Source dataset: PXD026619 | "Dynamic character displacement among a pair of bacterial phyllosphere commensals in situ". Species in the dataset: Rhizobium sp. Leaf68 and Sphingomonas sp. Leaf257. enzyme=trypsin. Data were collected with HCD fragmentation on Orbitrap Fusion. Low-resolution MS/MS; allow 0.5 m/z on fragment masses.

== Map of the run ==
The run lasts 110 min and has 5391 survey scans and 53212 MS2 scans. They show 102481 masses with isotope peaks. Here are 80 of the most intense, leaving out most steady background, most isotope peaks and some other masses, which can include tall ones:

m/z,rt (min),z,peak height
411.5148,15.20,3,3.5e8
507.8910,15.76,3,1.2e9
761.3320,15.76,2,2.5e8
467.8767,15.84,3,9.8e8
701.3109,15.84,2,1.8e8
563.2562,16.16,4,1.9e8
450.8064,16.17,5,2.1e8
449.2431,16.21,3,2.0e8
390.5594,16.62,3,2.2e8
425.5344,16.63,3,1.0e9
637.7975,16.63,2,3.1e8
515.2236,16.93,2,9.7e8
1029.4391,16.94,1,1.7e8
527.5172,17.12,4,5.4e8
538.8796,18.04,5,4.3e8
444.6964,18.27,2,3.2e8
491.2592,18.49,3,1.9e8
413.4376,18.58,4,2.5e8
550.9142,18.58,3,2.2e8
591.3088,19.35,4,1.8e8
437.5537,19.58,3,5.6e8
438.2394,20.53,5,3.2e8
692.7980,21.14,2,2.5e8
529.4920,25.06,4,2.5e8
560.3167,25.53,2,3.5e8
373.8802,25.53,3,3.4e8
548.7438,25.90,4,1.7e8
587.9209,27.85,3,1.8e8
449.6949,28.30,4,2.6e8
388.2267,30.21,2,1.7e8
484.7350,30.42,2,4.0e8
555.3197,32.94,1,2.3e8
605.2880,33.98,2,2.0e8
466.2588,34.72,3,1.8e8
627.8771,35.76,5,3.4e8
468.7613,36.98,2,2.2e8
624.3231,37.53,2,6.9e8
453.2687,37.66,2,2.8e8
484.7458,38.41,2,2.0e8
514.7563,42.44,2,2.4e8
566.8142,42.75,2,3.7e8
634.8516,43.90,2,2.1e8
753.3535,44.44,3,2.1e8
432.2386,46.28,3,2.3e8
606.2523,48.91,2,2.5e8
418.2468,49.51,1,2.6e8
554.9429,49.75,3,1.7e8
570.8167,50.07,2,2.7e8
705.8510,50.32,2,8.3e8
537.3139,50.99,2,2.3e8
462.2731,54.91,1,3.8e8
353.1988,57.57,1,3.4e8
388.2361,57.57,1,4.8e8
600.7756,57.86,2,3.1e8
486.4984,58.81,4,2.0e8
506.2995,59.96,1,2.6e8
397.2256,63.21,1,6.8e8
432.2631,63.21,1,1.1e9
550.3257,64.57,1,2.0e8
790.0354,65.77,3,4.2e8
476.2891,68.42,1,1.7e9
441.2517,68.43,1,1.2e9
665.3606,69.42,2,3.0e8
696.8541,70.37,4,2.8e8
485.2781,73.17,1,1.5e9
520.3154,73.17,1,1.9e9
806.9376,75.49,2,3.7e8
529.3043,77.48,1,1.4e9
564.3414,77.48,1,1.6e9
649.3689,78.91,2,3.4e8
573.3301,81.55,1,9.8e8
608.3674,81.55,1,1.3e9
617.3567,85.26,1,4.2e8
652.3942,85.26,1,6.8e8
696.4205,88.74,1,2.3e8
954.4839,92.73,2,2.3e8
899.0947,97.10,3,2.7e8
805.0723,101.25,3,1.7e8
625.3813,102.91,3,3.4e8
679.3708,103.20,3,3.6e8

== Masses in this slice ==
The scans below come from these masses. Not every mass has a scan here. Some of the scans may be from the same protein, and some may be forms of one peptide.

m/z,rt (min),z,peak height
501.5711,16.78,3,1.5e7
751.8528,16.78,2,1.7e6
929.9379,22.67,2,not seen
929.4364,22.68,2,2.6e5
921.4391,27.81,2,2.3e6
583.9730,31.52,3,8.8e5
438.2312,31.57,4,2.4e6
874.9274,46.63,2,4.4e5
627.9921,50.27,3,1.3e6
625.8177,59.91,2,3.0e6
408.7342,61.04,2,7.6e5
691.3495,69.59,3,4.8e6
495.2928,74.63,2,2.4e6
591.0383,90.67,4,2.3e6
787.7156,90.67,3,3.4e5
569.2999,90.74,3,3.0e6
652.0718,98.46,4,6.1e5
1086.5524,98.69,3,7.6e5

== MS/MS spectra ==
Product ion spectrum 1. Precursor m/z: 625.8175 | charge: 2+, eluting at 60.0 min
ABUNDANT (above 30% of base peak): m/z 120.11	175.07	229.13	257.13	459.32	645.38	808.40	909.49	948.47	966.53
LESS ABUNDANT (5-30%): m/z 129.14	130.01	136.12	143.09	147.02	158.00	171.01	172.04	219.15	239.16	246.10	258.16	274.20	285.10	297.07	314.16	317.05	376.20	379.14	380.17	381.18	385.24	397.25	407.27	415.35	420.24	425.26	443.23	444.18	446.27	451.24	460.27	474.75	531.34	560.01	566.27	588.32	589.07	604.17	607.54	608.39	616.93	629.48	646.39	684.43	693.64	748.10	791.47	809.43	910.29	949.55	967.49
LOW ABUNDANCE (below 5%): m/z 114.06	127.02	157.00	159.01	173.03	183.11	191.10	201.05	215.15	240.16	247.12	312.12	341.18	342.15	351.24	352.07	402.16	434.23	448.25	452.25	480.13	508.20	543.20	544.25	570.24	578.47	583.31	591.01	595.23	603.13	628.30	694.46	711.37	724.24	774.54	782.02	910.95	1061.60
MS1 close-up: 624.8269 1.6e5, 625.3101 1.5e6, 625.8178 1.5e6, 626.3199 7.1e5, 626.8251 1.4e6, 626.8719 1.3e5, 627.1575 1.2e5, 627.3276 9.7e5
Assignment: GGGIGTYWGQVR (0.99)
From: Ribonucleoside-diphosphate reductase (N4G62_02235, A0ABU5LLQ5, Sphingomonas sanguinis)
Peak annotations:
imm. Y: 136.12
b3: 172.04
y1: 175.07
a4 or y2-NH3: 257.13
y2: 274.20
b4: 285.10
a5: 314.16
b5: 342.15
y3-NH3: 385.24
y3: 402.16
b6-H2O: 425.26
b6: 443.23
y4: 459.32
y4 isotope: 460.27
y8-H2O^2: 474.75
y9-H2O^2: 531.34
y10-H2O^2: 560.01
b7-H2O: 588.32
p-H2O^2: 616.93
y5-NH3: 628.30
y5: 645.38
y5 isotope: 646.39
y6-NH3: 791.47
y6: 808.40
y6 isotope: 809.43
y7: 909.49
y7 isotope: 910.29
y8: 966.53
y8 isotope: 967.49
y9-H2O: 1061.60

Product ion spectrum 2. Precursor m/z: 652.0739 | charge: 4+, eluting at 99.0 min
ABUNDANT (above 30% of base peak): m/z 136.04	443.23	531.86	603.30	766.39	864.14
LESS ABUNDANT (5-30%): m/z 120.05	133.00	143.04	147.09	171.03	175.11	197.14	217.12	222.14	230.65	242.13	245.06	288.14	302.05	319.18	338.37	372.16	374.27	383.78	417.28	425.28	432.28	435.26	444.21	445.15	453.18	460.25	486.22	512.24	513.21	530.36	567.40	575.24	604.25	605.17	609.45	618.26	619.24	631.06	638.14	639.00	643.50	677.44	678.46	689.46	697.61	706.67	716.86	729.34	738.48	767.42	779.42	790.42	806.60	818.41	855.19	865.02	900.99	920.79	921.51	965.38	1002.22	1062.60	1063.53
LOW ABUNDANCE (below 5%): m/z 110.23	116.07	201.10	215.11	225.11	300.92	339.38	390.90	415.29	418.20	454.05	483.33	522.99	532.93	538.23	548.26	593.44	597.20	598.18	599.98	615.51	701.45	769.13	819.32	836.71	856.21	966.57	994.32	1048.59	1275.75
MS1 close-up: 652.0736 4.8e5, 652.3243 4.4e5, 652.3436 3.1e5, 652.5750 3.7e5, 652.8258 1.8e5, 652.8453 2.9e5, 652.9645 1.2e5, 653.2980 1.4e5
Assignment: RGSAAC(cam)YLDISHPEIEEFLEIR (0.99)
From: Ribonucleoside-diphosphate reductase (N4G62_02235, A0ABU5LLQ5, Sphingomonas sanguinis)
Peak annotations:
imm. H: 110.23
imm. F: 120.05
imm. Y: 136.04
y1: 175.11
b2-NH3: 197.14
b5^2: 222.14
y2: 288.14
b4: 372.16
a5: 415.29
y3: 417.28
y3 isotope: 418.20
b5-H2O: 425.28
b5: 443.23
b5 isotope: 444.21
y4: 530.36
b6: 603.30
b6 isotope: 604.25
y5: 677.44
y5 isotope: 678.46
b7: 766.39
b7 isotope: 767.42
b14^2: 779.42
y13^2 or y6: 806.60
y14^2: 864.14
y15^2: 920.79
b17^2: 965.38
y16^2: 1002.22
y8: 1048.59

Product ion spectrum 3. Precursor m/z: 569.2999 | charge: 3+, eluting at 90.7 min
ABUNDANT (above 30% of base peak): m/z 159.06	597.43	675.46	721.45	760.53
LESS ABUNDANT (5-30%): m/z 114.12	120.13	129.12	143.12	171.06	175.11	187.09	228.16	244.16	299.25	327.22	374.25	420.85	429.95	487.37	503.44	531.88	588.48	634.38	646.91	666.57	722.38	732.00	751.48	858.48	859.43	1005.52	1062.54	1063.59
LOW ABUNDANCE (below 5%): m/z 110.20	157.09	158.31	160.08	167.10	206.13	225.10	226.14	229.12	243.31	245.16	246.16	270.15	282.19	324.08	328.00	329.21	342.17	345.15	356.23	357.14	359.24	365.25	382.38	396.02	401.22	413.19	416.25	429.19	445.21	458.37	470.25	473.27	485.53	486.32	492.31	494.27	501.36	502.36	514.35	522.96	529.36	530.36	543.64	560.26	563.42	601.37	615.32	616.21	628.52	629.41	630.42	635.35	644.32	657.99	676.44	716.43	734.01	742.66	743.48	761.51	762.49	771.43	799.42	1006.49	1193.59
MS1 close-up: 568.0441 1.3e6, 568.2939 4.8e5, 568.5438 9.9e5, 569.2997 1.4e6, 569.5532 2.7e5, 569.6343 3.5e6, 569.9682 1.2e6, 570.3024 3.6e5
Assignment: SVGLGVMGFHSFLQAR (0.99)
From: Ribonucleoside-diphosphate reductase (N4G62_02235, A0ABU5LLQ5, Sphingomonas sanguinis)
Peak annotations:
imm. H: 110.20
imm. F: 120.13
y1-H2O: 157.09
a2: 159.06
y1: 175.11
b2: 187.09
y2-H2O: 228.16
b3: 244.16
y2: 246.16
y3: 374.25
y7^2: 429.95
y4: 487.37
y8^2: 503.44
y9^2: 531.88
y10^2: 597.43
y5: 634.38
y5 isotope: 635.35
b7: 644.32
y11^2: 646.91
y12^2: 675.46
y6: 721.45
y6 isotope: 722.38
y13^2: 732.00
y14^2: 760.53
y7: 858.48
y7 isotope: 859.43
y8: 1005.52
y8 isotope: 1006.49
y9: 1062.54
y9 isotope: 1063.59
y10: 1193.59

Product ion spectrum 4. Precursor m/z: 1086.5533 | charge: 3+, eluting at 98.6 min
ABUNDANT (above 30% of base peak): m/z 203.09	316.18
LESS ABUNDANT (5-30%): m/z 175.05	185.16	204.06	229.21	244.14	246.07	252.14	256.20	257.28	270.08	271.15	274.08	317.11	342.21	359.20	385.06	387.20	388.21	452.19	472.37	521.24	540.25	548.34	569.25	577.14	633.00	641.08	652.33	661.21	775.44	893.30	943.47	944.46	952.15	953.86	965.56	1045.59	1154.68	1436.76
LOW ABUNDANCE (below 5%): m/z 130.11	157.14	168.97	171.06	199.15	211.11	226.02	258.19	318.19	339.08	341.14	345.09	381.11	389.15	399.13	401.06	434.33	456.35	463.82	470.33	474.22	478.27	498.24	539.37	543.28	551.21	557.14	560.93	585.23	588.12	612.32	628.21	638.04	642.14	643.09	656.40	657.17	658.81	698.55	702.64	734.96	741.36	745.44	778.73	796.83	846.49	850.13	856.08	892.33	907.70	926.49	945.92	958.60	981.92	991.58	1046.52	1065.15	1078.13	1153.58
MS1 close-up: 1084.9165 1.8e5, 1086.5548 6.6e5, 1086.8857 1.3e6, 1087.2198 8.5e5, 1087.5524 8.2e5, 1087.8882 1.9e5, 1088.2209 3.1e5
Assignment: MAIAPTASISIIC(cam)GGTSAC(cam)IEPIPANIYTHK (0.99)
From: Ribonucleoside-diphosphate reductase (N4G62_02235, A0ABU5LLQ5, Sphingomonas sanguinis)
Peak annotations:
y1-NH3: 130.11
a2: 175.05
b2-H2O: 185.16
b2: 203.09
b3: 316.18
a4: 359.20
b4: 387.20
y8^2 or b10^2: 472.37
y4: 548.34
b6: 585.23
b7: 656.40
y6: 775.44
y7: 846.49
y8 or b10: 943.47
y10: 1153.58

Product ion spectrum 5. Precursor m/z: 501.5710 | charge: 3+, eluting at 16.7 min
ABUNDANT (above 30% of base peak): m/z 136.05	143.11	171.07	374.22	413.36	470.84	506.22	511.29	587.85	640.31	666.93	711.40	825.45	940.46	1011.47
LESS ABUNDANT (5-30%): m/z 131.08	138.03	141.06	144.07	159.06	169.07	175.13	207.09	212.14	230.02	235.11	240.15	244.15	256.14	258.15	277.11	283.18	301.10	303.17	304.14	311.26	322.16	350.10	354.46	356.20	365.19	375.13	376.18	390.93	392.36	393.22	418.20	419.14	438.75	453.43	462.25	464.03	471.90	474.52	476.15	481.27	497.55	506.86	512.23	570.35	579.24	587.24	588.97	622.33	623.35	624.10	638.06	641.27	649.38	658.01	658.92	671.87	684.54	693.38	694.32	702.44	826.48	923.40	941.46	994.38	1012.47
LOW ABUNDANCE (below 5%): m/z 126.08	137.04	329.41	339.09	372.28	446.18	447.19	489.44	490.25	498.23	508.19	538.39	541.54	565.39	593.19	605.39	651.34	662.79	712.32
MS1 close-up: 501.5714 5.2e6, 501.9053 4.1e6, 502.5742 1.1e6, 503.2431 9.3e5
Assignment: VASAYADNAEHAQR (0.99)
From: Ribonucleoside-diphosphate reductase (N4G62_02235, A0ABU5LLQ5, Sphingomonas sanguinis)
Peak annotations:
imm. Y: 136.05
a2: 143.11
b2: 171.07
y1: 175.13
b3-H2O: 240.15
y4^2: 256.14
b3: 258.15
y2: 303.17
b4-H2O: 311.26
y3: 374.22
y3 isotope: 375.13
y10^3: 392.36
y7^2: 413.36
y8^2: 470.84
y9^2: 506.22
y4: 511.29
y4 isotope: 512.23
b11^2: 565.39
y10^2: 587.85
y5-H2O: 622.33
y11^2 or y5-NH3: 623.35
y5: 640.31
y5 isotope: 641.27
y12^2: 666.93
y6-H2O or y13-H2O^2: 693.38
y13^2: 702.44
y6: 711.40
y6 isotope: 712.32
y7: 825.45
y7 isotope: 826.48
y8: 940.46
y8 isotope: 941.46
y9: 1011.47
y9 isotope: 1012.47

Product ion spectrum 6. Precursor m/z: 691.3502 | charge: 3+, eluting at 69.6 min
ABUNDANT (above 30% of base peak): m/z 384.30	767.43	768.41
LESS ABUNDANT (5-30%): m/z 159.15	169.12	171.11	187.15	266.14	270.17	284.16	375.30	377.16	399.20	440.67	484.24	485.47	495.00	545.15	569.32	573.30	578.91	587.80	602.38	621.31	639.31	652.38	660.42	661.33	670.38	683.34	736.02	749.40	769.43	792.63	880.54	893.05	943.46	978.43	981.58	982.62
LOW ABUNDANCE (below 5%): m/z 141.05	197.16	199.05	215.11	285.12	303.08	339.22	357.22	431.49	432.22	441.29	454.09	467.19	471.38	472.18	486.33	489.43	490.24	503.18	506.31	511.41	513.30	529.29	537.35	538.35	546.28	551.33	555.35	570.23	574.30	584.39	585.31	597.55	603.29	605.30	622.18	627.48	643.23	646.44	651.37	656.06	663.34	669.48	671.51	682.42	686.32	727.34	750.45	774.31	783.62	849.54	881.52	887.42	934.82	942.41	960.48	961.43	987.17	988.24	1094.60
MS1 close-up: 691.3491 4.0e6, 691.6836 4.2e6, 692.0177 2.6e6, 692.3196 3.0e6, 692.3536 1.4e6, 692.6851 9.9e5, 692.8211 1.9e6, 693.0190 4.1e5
Assignment: VSTSNLC(cam)SEITLPTGIDHK (0.99)
From: Ribonucleoside-diphosphate reductase (N4G62_02235, A0ABU5LLQ5, Sphingomonas sanguinis)
Peak annotations:
a2: 159.15
b2-H2O: 169.12
b2: 187.15
b3-H2O: 270.17
y2: 284.16
b4-H2O: 357.22
b4: 375.30
y7^2: 384.30
y3: 399.20
y5-H2O: 551.33
y5: 569.32
y5 isotope: 570.23
b6: 602.38
y6: 670.38
y6 isotope: 671.51
y7-H2O: 749.40
y7: 767.43
y7 isotope: 768.41
y8: 880.54
y8 isotope: 881.52
y17^2: 943.46
b9: 978.43
y9: 981.58
y9 isotope: 982.62
y10: 1094.60

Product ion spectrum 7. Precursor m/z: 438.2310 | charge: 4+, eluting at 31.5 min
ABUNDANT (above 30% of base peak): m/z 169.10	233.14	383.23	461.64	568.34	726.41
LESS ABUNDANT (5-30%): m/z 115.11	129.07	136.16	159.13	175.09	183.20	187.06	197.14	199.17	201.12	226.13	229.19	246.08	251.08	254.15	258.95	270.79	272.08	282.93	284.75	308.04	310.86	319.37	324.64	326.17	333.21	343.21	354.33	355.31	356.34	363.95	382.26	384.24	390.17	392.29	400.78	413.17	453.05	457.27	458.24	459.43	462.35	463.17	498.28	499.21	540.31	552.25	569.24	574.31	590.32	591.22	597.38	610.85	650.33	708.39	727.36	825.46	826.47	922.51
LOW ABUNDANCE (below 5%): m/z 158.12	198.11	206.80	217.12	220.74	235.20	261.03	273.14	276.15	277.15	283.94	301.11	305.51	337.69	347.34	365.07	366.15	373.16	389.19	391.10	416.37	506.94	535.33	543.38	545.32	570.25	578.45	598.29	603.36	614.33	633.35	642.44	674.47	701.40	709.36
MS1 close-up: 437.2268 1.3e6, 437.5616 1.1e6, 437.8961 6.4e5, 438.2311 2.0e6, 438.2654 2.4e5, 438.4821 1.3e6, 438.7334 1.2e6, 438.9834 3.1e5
Assignment: SVRPQPYPVEVDHAR (0.99)
From: Ribonucleoside-diphosphate reductase (N4G62_02235, A0ABU5LLQ5, Sphingomonas sanguinis)
Peak annotations:
imm. Y: 136.16
y1-NH3: 158.12
a2: 159.13
b2-H2O: 169.10
y1: 175.09
b2: 187.06
y2-NH3: 229.19
y2: 246.08
b5^2: 284.75
b3-NH3: 326.17
b3: 343.21
y3: 383.23
y3 isotope: 384.24
y8^2: 461.64
y4: 498.28
y4 isotope: 499.21
a5: 540.31
y9^2: 543.38
b5: 568.34
b5 isotope: 569.24
y5: 597.38
y5 isotope: 598.29
y6-H2O: 708.39
y6: 726.41
y6 isotope: 727.36
y7: 825.46
y7 isotope: 826.47
y8: 922.51

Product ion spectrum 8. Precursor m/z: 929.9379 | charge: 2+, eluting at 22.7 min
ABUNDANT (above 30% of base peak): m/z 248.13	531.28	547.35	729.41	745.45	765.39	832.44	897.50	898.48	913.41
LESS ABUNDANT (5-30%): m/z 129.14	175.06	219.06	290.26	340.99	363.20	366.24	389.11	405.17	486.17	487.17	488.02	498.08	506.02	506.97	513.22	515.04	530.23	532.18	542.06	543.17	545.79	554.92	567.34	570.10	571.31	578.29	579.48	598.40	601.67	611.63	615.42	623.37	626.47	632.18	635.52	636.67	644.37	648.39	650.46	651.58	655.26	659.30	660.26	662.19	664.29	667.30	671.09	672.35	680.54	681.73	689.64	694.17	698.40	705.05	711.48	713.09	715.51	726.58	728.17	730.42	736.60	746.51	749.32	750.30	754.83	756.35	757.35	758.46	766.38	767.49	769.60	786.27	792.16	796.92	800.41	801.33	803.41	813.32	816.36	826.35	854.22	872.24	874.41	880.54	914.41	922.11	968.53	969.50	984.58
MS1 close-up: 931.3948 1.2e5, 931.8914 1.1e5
Assignment: M(ox)AADTAQNAAPAPTPADTK as its M+1 isotope (0.99)
From: Ribonucleoside-diphosphate reductase (N4G62_02235, A0ABU5LLQ5, Sphingomonas sanguinis)
Peak annotations:
y1-H2O: 129.14
b2: 219.06
y2: 248.13
b3: 290.26
y3: 363.20
b4: 405.17
y5: 531.28
y5 isotope: 532.18
y7: 729.41
y7 isotope: 730.42
y8: 800.41
y9: 897.50
y9 isotope: 898.48
y10: 968.53
y10 isotope: 969.50

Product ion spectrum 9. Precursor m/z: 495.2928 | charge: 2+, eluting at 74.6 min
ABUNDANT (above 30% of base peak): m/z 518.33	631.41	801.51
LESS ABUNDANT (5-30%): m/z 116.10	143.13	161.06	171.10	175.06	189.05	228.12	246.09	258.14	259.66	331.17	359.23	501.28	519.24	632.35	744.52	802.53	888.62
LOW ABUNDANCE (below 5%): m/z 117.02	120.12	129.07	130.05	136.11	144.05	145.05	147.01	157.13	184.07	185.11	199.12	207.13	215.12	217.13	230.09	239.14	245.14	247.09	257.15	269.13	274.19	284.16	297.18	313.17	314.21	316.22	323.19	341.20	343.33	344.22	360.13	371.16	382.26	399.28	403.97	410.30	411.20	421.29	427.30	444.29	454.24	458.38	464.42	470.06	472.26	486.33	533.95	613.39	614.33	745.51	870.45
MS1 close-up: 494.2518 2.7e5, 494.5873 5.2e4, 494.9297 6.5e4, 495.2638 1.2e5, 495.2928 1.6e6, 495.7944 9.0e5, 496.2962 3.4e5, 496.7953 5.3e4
Assignment: TSGIIPFVR (0.99)
From: Ribonucleoside-diphosphate reductase (N4G62_02235, A0ABU5LLQ5, Sphingomonas sanguinis)
Peak annotations:
imm. F: 120.12
y1-H2O: 157.13
a2: 161.06
b2-H2O: 171.10
y1: 175.06
b2: 189.05
b3-H2O: 228.12
b3: 246.09
y2-NH3: 257.15
y4^2: 259.66
y5^2: 316.22
a4: 331.17
b4-H2O: 341.20
b4: 359.23
b4 isotope: 360.13
a5: 444.29
b5-H2O: 454.24
p-H2O^2: 486.33
y4-NH3: 501.28
y4: 518.33
y4 isotope: 519.24
y5-H2O: 613.39
y5-NH3: 614.33
y5: 631.41
y5 isotope: 632.35
y6: 744.52
y6 isotope: 745.51
y7: 801.51
y7 isotope: 802.53
y8: 888.62

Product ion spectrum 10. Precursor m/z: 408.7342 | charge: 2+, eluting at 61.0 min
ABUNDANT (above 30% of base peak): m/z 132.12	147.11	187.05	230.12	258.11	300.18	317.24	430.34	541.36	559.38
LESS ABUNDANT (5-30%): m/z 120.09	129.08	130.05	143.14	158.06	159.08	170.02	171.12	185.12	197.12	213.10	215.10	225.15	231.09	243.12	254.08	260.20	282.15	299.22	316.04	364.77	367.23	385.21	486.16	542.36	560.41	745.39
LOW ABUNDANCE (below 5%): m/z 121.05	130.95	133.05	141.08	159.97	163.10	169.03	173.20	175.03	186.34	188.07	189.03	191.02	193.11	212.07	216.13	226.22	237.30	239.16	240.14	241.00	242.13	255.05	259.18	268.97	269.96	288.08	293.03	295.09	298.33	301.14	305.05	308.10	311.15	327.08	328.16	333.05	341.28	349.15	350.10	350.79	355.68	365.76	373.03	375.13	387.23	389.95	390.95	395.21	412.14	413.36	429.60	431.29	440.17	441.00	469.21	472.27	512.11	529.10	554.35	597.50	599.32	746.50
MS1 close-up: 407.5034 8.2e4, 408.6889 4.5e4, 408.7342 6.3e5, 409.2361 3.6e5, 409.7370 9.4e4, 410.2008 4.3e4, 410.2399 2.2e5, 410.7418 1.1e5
Assignment: AWELGIK (0.95)
From: Ribonucleoside-diphosphate reductase (N4G62_02235, A0ABU5LLQ5, Sphingomonas sanguinis)
Peak annotations:
y1-H2O: 129.08
y1-NH3: 130.05
y1: 147.11
imm. W: 159.08
a2: 230.12
b2: 258.11
y2: 260.20
y3-H2O: 299.22
y3-NH3: 300.18
y3: 317.24
b3: 387.23
y4: 430.34
y4 isotope: 431.29
y5: 559.38
y5 isotope: 560.41
y6: 745.39
y6 isotope: 746.50

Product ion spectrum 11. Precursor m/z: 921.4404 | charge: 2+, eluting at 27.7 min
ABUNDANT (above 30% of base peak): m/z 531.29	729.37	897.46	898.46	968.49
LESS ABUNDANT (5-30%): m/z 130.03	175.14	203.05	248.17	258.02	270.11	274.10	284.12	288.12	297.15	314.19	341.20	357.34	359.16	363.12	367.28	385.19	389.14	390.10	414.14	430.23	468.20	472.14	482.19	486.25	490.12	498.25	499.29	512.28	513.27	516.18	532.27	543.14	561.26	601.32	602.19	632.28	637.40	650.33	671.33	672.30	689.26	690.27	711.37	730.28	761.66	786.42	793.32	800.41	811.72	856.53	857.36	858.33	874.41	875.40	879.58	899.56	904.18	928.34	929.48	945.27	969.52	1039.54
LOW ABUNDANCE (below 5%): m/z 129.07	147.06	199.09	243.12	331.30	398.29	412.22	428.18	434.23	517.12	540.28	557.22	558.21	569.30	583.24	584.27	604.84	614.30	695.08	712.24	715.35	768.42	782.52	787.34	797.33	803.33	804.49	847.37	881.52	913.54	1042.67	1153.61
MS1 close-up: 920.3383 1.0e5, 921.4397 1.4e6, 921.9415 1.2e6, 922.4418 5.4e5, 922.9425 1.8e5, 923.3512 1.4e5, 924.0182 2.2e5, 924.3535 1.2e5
Assignment: MAADTAQNAAPAPTPADTK (0.99)
From: Ribonucleoside-diphosphate reductase (N4G62_02235, A0ABU5LLQ5, Sphingomonas sanguinis)
Peak annotations:
y1-H2O: 129.07
y1-NH3: 130.03
y1: 147.06
a2: 175.14
b2: 203.05
y2: 248.17
b3: 274.10
y3: 363.12
b4: 389.14
b4 isotope: 390.10
y4: 434.23
b5-H2O: 472.14
b5: 490.12
y5-H2O: 513.27
y5: 531.29
y5 isotope: 532.27
b6-H2O: 543.14
b6: 561.26
y6-H2O: 614.30
y6: 632.28
b7-H2O: 671.33
b7-NH3: 672.30
b7: 689.26
y7-H2O: 711.37
y7-H2O isotope: 712.24
y7: 729.37
y7 isotope: 730.28
y8: 800.41
b8: 803.33
b9-NH3: 857.36
b9-NH3 isotope: 858.33
b9: 874.41
b9 isotope: 875.40
y9: 897.46
y9 isotope: 898.46
b10-NH3: 928.34
y10: 968.49
y10 isotope: 969.52
y11: 1039.54
y12: 1153.61

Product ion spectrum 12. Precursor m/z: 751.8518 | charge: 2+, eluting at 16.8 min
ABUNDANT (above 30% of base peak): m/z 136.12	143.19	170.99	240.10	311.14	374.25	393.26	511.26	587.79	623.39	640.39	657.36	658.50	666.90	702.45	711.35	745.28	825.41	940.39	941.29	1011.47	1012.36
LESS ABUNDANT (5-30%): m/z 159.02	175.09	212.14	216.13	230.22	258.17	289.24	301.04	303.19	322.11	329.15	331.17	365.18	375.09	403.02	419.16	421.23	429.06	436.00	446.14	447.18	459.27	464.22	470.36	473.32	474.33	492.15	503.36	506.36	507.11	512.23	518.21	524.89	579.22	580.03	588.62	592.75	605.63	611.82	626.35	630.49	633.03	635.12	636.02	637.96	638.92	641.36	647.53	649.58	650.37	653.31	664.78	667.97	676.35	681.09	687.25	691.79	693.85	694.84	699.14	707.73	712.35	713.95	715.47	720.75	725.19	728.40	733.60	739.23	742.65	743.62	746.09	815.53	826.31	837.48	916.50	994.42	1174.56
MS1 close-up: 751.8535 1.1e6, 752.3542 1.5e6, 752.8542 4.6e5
Same neutral mass as scan 5, at another charge and at about the same time. Recurring here: that scan's y6, y7, y8, y9, y9^2, y10^2, y12^2 and y13^2.
Assignment: VASAYADNAEHAQR (0.99)
From: Ribonucleoside-diphosphate reductase (N4G62_02235, A0ABU5LLQ5, Sphingomonas sanguinis)
Peak annotations:
imm. Y: 136.12
a2: 143.19
b2: 170.99
y1: 175.09
a3: 230.22
b3-H2O: 240.10
b3: 258.17
y2: 303.19
b4-H2O: 311.14
b4: 329.15
y3: 374.25
y3 isotope: 375.09
a5: 464.22
b5-H2O: 474.33
b5: 492.15
y9^2: 506.36
y4: 511.26
y4 isotope: 512.23
y10^2: 587.79
y11^2: 623.39
y5: 640.39
y5 isotope: 641.36
y12^2: 666.90
y13^2: 702.45
y6: 711.35
y6 isotope: 712.35
y7: 825.41
y7 isotope: 826.31
y8: 940.39
y8 isotope: 941.29
y9-NH3: 994.42
y9: 1011.47
y9 isotope: 1012.36
y10: 1174.56

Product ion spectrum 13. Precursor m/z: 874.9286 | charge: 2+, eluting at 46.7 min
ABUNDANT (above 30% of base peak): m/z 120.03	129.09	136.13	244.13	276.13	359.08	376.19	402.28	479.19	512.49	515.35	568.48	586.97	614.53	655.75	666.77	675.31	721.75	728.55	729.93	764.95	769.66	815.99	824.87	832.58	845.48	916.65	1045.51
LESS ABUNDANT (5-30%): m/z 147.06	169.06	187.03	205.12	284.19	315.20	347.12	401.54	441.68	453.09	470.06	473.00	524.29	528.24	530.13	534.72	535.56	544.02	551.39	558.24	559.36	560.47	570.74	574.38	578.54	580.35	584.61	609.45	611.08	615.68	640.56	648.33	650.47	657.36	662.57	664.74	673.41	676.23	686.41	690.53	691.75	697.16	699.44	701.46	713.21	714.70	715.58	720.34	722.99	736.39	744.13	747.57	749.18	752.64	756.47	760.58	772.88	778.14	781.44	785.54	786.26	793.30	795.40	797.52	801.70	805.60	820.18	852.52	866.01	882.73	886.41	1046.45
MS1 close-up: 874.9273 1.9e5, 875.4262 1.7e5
Assignment: AGFAGSGGVEADNTISAPK (0.99)
From: Ribonucleoside-diphosphate reductase (N4G62_02235, A0ABU5LLQ5, Sphingomonas sanguinis)
Peak annotations:
imm. F: 120.03
b2: 129.09
y1: 147.06
y2: 244.13
b3: 276.13
y3: 315.20
b4: 347.12
a5: 376.19
y4: 402.28
y5: 515.35
y14^2: 673.41
y8: 845.48
p-H2O^2: 866.01
b11-H2O: 886.41
y9: 916.65
y10: 1045.51
y10 isotope: 1046.45

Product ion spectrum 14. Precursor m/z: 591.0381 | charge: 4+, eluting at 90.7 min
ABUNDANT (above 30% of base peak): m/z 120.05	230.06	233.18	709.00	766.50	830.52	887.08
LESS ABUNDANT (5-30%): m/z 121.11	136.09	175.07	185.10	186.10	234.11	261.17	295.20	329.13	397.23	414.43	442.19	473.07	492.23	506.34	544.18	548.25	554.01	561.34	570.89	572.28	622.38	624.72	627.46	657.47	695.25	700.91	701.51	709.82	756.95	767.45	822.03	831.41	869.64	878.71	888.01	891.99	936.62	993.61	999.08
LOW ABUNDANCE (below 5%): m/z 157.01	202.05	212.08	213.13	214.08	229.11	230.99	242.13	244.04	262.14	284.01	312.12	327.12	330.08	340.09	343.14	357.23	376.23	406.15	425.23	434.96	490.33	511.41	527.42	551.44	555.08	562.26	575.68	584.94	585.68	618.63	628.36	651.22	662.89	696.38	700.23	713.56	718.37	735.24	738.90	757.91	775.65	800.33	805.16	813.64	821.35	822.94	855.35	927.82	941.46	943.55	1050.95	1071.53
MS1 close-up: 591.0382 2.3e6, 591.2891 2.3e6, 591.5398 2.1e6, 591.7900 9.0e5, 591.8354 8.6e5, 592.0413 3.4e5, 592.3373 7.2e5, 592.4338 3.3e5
Assignment: FLDNVLQDYIERHEPGMER (0.99)
From: Ribonucleoside-diphosphate reductase (N4G62_02235, A0ABU5LLQ5, Sphingomonas sanguinis)
Peak annotations:
imm. F: 120.05
imm. Y: 136.09
y1: 175.07
a2: 233.18
b2: 261.17
b3: 376.23
b4: 490.33
y4: 492.23
y8^2: 506.34
y9^2: 570.89
y15^3: 624.72
y10^2: 627.46
y17-H2O^3: 695.25
y11^2: 709.00
y6: 718.37
y12^2: 766.50
b7 or y13^2: 830.52
y7: 855.35
y14^2 or b14^2: 887.08
y15^2: 936.62

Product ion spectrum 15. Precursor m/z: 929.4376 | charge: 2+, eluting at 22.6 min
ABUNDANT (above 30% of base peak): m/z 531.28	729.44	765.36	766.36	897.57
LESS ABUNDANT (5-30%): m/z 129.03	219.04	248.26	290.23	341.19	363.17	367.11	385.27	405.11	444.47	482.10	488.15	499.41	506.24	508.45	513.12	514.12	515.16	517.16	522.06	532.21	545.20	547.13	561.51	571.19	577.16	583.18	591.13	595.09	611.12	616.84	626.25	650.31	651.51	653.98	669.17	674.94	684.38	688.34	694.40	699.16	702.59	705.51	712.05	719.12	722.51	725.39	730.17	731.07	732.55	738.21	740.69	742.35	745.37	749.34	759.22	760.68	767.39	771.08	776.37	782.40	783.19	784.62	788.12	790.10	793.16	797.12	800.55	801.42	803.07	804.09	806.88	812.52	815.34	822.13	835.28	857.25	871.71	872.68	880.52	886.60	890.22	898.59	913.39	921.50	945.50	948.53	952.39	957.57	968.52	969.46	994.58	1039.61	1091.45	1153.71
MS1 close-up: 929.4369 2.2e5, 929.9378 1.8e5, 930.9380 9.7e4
Against scan 11, this peptide measures about 15.99 Da heavier. Shared peaks include scan 11's y3, y5, y7, y8, y9, y10, y11 and y12. Moved by the same mass: that scan's b2 to 219.04, b3 to 290.23, b4 to 405.11, b5 to 506.24.
Assignment: M(ox)AADTAQNAAPAPTPADTK (0.99)
From: Ribonucleoside-diphosphate reductase (N4G62_02235, A0ABU5LLQ5, Sphingomonas sanguinis)
Peak annotations:
b2: 219.04
y2: 248.26
b3: 290.23
y3: 363.17
b4: 405.11
b5-H2O: 488.15
b5: 506.24
y5: 531.28
y5 isotope: 532.21
b7-NH3: 688.34
y7: 729.44
y8-H2O: 782.40
y8: 800.55
y9-NH3: 880.52
y9: 897.57
y9 isotope: 898.59
y10: 968.52
y10 isotope: 969.46
y11: 1039.61
y12: 1153.71

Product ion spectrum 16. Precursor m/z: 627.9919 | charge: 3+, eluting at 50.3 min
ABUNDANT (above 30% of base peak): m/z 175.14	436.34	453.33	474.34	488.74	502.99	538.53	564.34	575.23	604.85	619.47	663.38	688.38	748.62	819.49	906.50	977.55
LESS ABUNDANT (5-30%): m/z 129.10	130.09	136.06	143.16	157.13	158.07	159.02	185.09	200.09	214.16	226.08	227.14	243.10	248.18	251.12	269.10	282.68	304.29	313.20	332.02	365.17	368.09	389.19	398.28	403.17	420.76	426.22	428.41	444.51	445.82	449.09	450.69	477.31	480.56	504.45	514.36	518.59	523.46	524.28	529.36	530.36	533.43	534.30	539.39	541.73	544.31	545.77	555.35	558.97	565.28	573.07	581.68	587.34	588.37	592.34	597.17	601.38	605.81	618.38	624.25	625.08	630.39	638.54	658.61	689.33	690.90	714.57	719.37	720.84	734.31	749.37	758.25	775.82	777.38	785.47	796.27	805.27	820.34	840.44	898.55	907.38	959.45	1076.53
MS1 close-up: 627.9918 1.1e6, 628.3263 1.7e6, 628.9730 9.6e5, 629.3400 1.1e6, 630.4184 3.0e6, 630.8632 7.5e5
Assignment: HINAQVNQASMTLAVER (0.99)
From: Ribonucleoside-diphosphate reductase (N4G62_02235, A0ABU5LLQ5, Sphingomonas sanguinis)
Peak annotations:
y1-H2O: 157.13
y1: 175.14
b2: 251.12
b5^2: 282.68
y2: 304.29
b3: 365.17
b7^2: 389.19
y3: 403.17
b4: 436.34
b8^2: 453.33
y4: 474.34
b9^2: 488.74
b5: 564.34
b5 isotope: 565.28
y5: 587.34
b6: 663.38
y6: 688.38
y6 isotope: 689.33
b7: 777.38
y7: 819.49
y7 isotope: 820.34
y8: 906.50
y8 isotope: 907.38
y9: 977.55

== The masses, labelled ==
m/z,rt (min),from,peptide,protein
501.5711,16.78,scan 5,VASAYADNAEHAQR,Ribonucleoside-diphosphate reductase (A0ABU5LLQ5)
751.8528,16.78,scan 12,VASAYADNAEHAQR,Ribonucleoside-diphosphate reductase (A0ABU5LLQ5)
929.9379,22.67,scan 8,M(ox)AADTAQNAAPAPTPADTK as its M+1 isotope,Ribonucleoside-diphosphate reductase (A0ABU5LLQ5)
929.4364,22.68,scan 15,M(ox)AADTAQNAAPAPTPADTK,Ribonucleoside-diphosphate reductase (A0ABU5LLQ5)
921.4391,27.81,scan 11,MAADTAQNAAPAPTPADTK,Ribonucleoside-diphosphate reductase (A0ABU5LLQ5)
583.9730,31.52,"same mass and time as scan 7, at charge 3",SVRPQPYPVEVDHAR,Ribonucleoside-diphosphate reductase (A0ABU5LLQ5)
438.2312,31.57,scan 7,SVRPQPYPVEVDHAR,Ribonucleoside-diphosphate reductase (A0ABU5LLQ5)
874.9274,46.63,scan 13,AGFAGSGGVEADNTISAPK,Ribonucleoside-diphosphate reductase (A0ABU5LLQ5)
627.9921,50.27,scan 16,HINAQVNQASMTLAVER,Ribonucleoside-diphosphate reductase (A0ABU5LLQ5)
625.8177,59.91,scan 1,GGGIGTYWGQVR,Ribonucleoside-diphosphate reductase (A0ABU5LLQ5)
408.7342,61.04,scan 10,AWELGIK,Ribonucleoside-diphosphate reductase (A0ABU5LLQ5)
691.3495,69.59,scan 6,VSTSNLC(cam)SEITLPTGIDHK,Ribonucleoside-diphosphate reductase (A0ABU5LLQ5)
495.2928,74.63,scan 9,TSGIIPFVR,Ribonucleoside-diphosphate reductase (A0ABU5LLQ5)
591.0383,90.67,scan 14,FLDNVLQDYIERHEPGMER,Ribonucleoside-diphosphate reductase (A0ABU5LLQ5)
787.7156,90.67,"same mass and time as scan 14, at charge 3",FLDNVLQDYIERHEPGMER,Ribonucleoside-diphosphate reductase (A0ABU5LLQ5)
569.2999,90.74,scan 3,SVGLGVMGFHSFLQAR,Ribonucleoside-diphosphate reductase (A0ABU5LLQ5)
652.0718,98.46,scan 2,RGSAAC(cam)YLDISHPEIEEFLEIR,Ribonucleoside-diphosphate reductase (A0ABU5LLQ5)
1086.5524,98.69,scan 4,MAIAPTASISIIC(cam)GGTSAC(cam)IEPIPANIYTHK,Ribonucleoside-diphosphate reductase (A0ABU5LLQ5)

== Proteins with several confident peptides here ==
- Scans 1, 2, 3, 4, 5, 6, 7, 8, 9, 10, 11, 12, 13, 14, 15 and 16: 13 peptides of Ribonucleoside-diphosphate reductase (N4G62_02235, A0ABU5LLQ5, Sphingomonas sanguinis). These scans cover residues 9-42, 72-85, 141-152, 164-172, 188-209, 298-316, 350-368, 378-393, 412-428, 447-477, 577-583 and 596-614 of its 630 residues.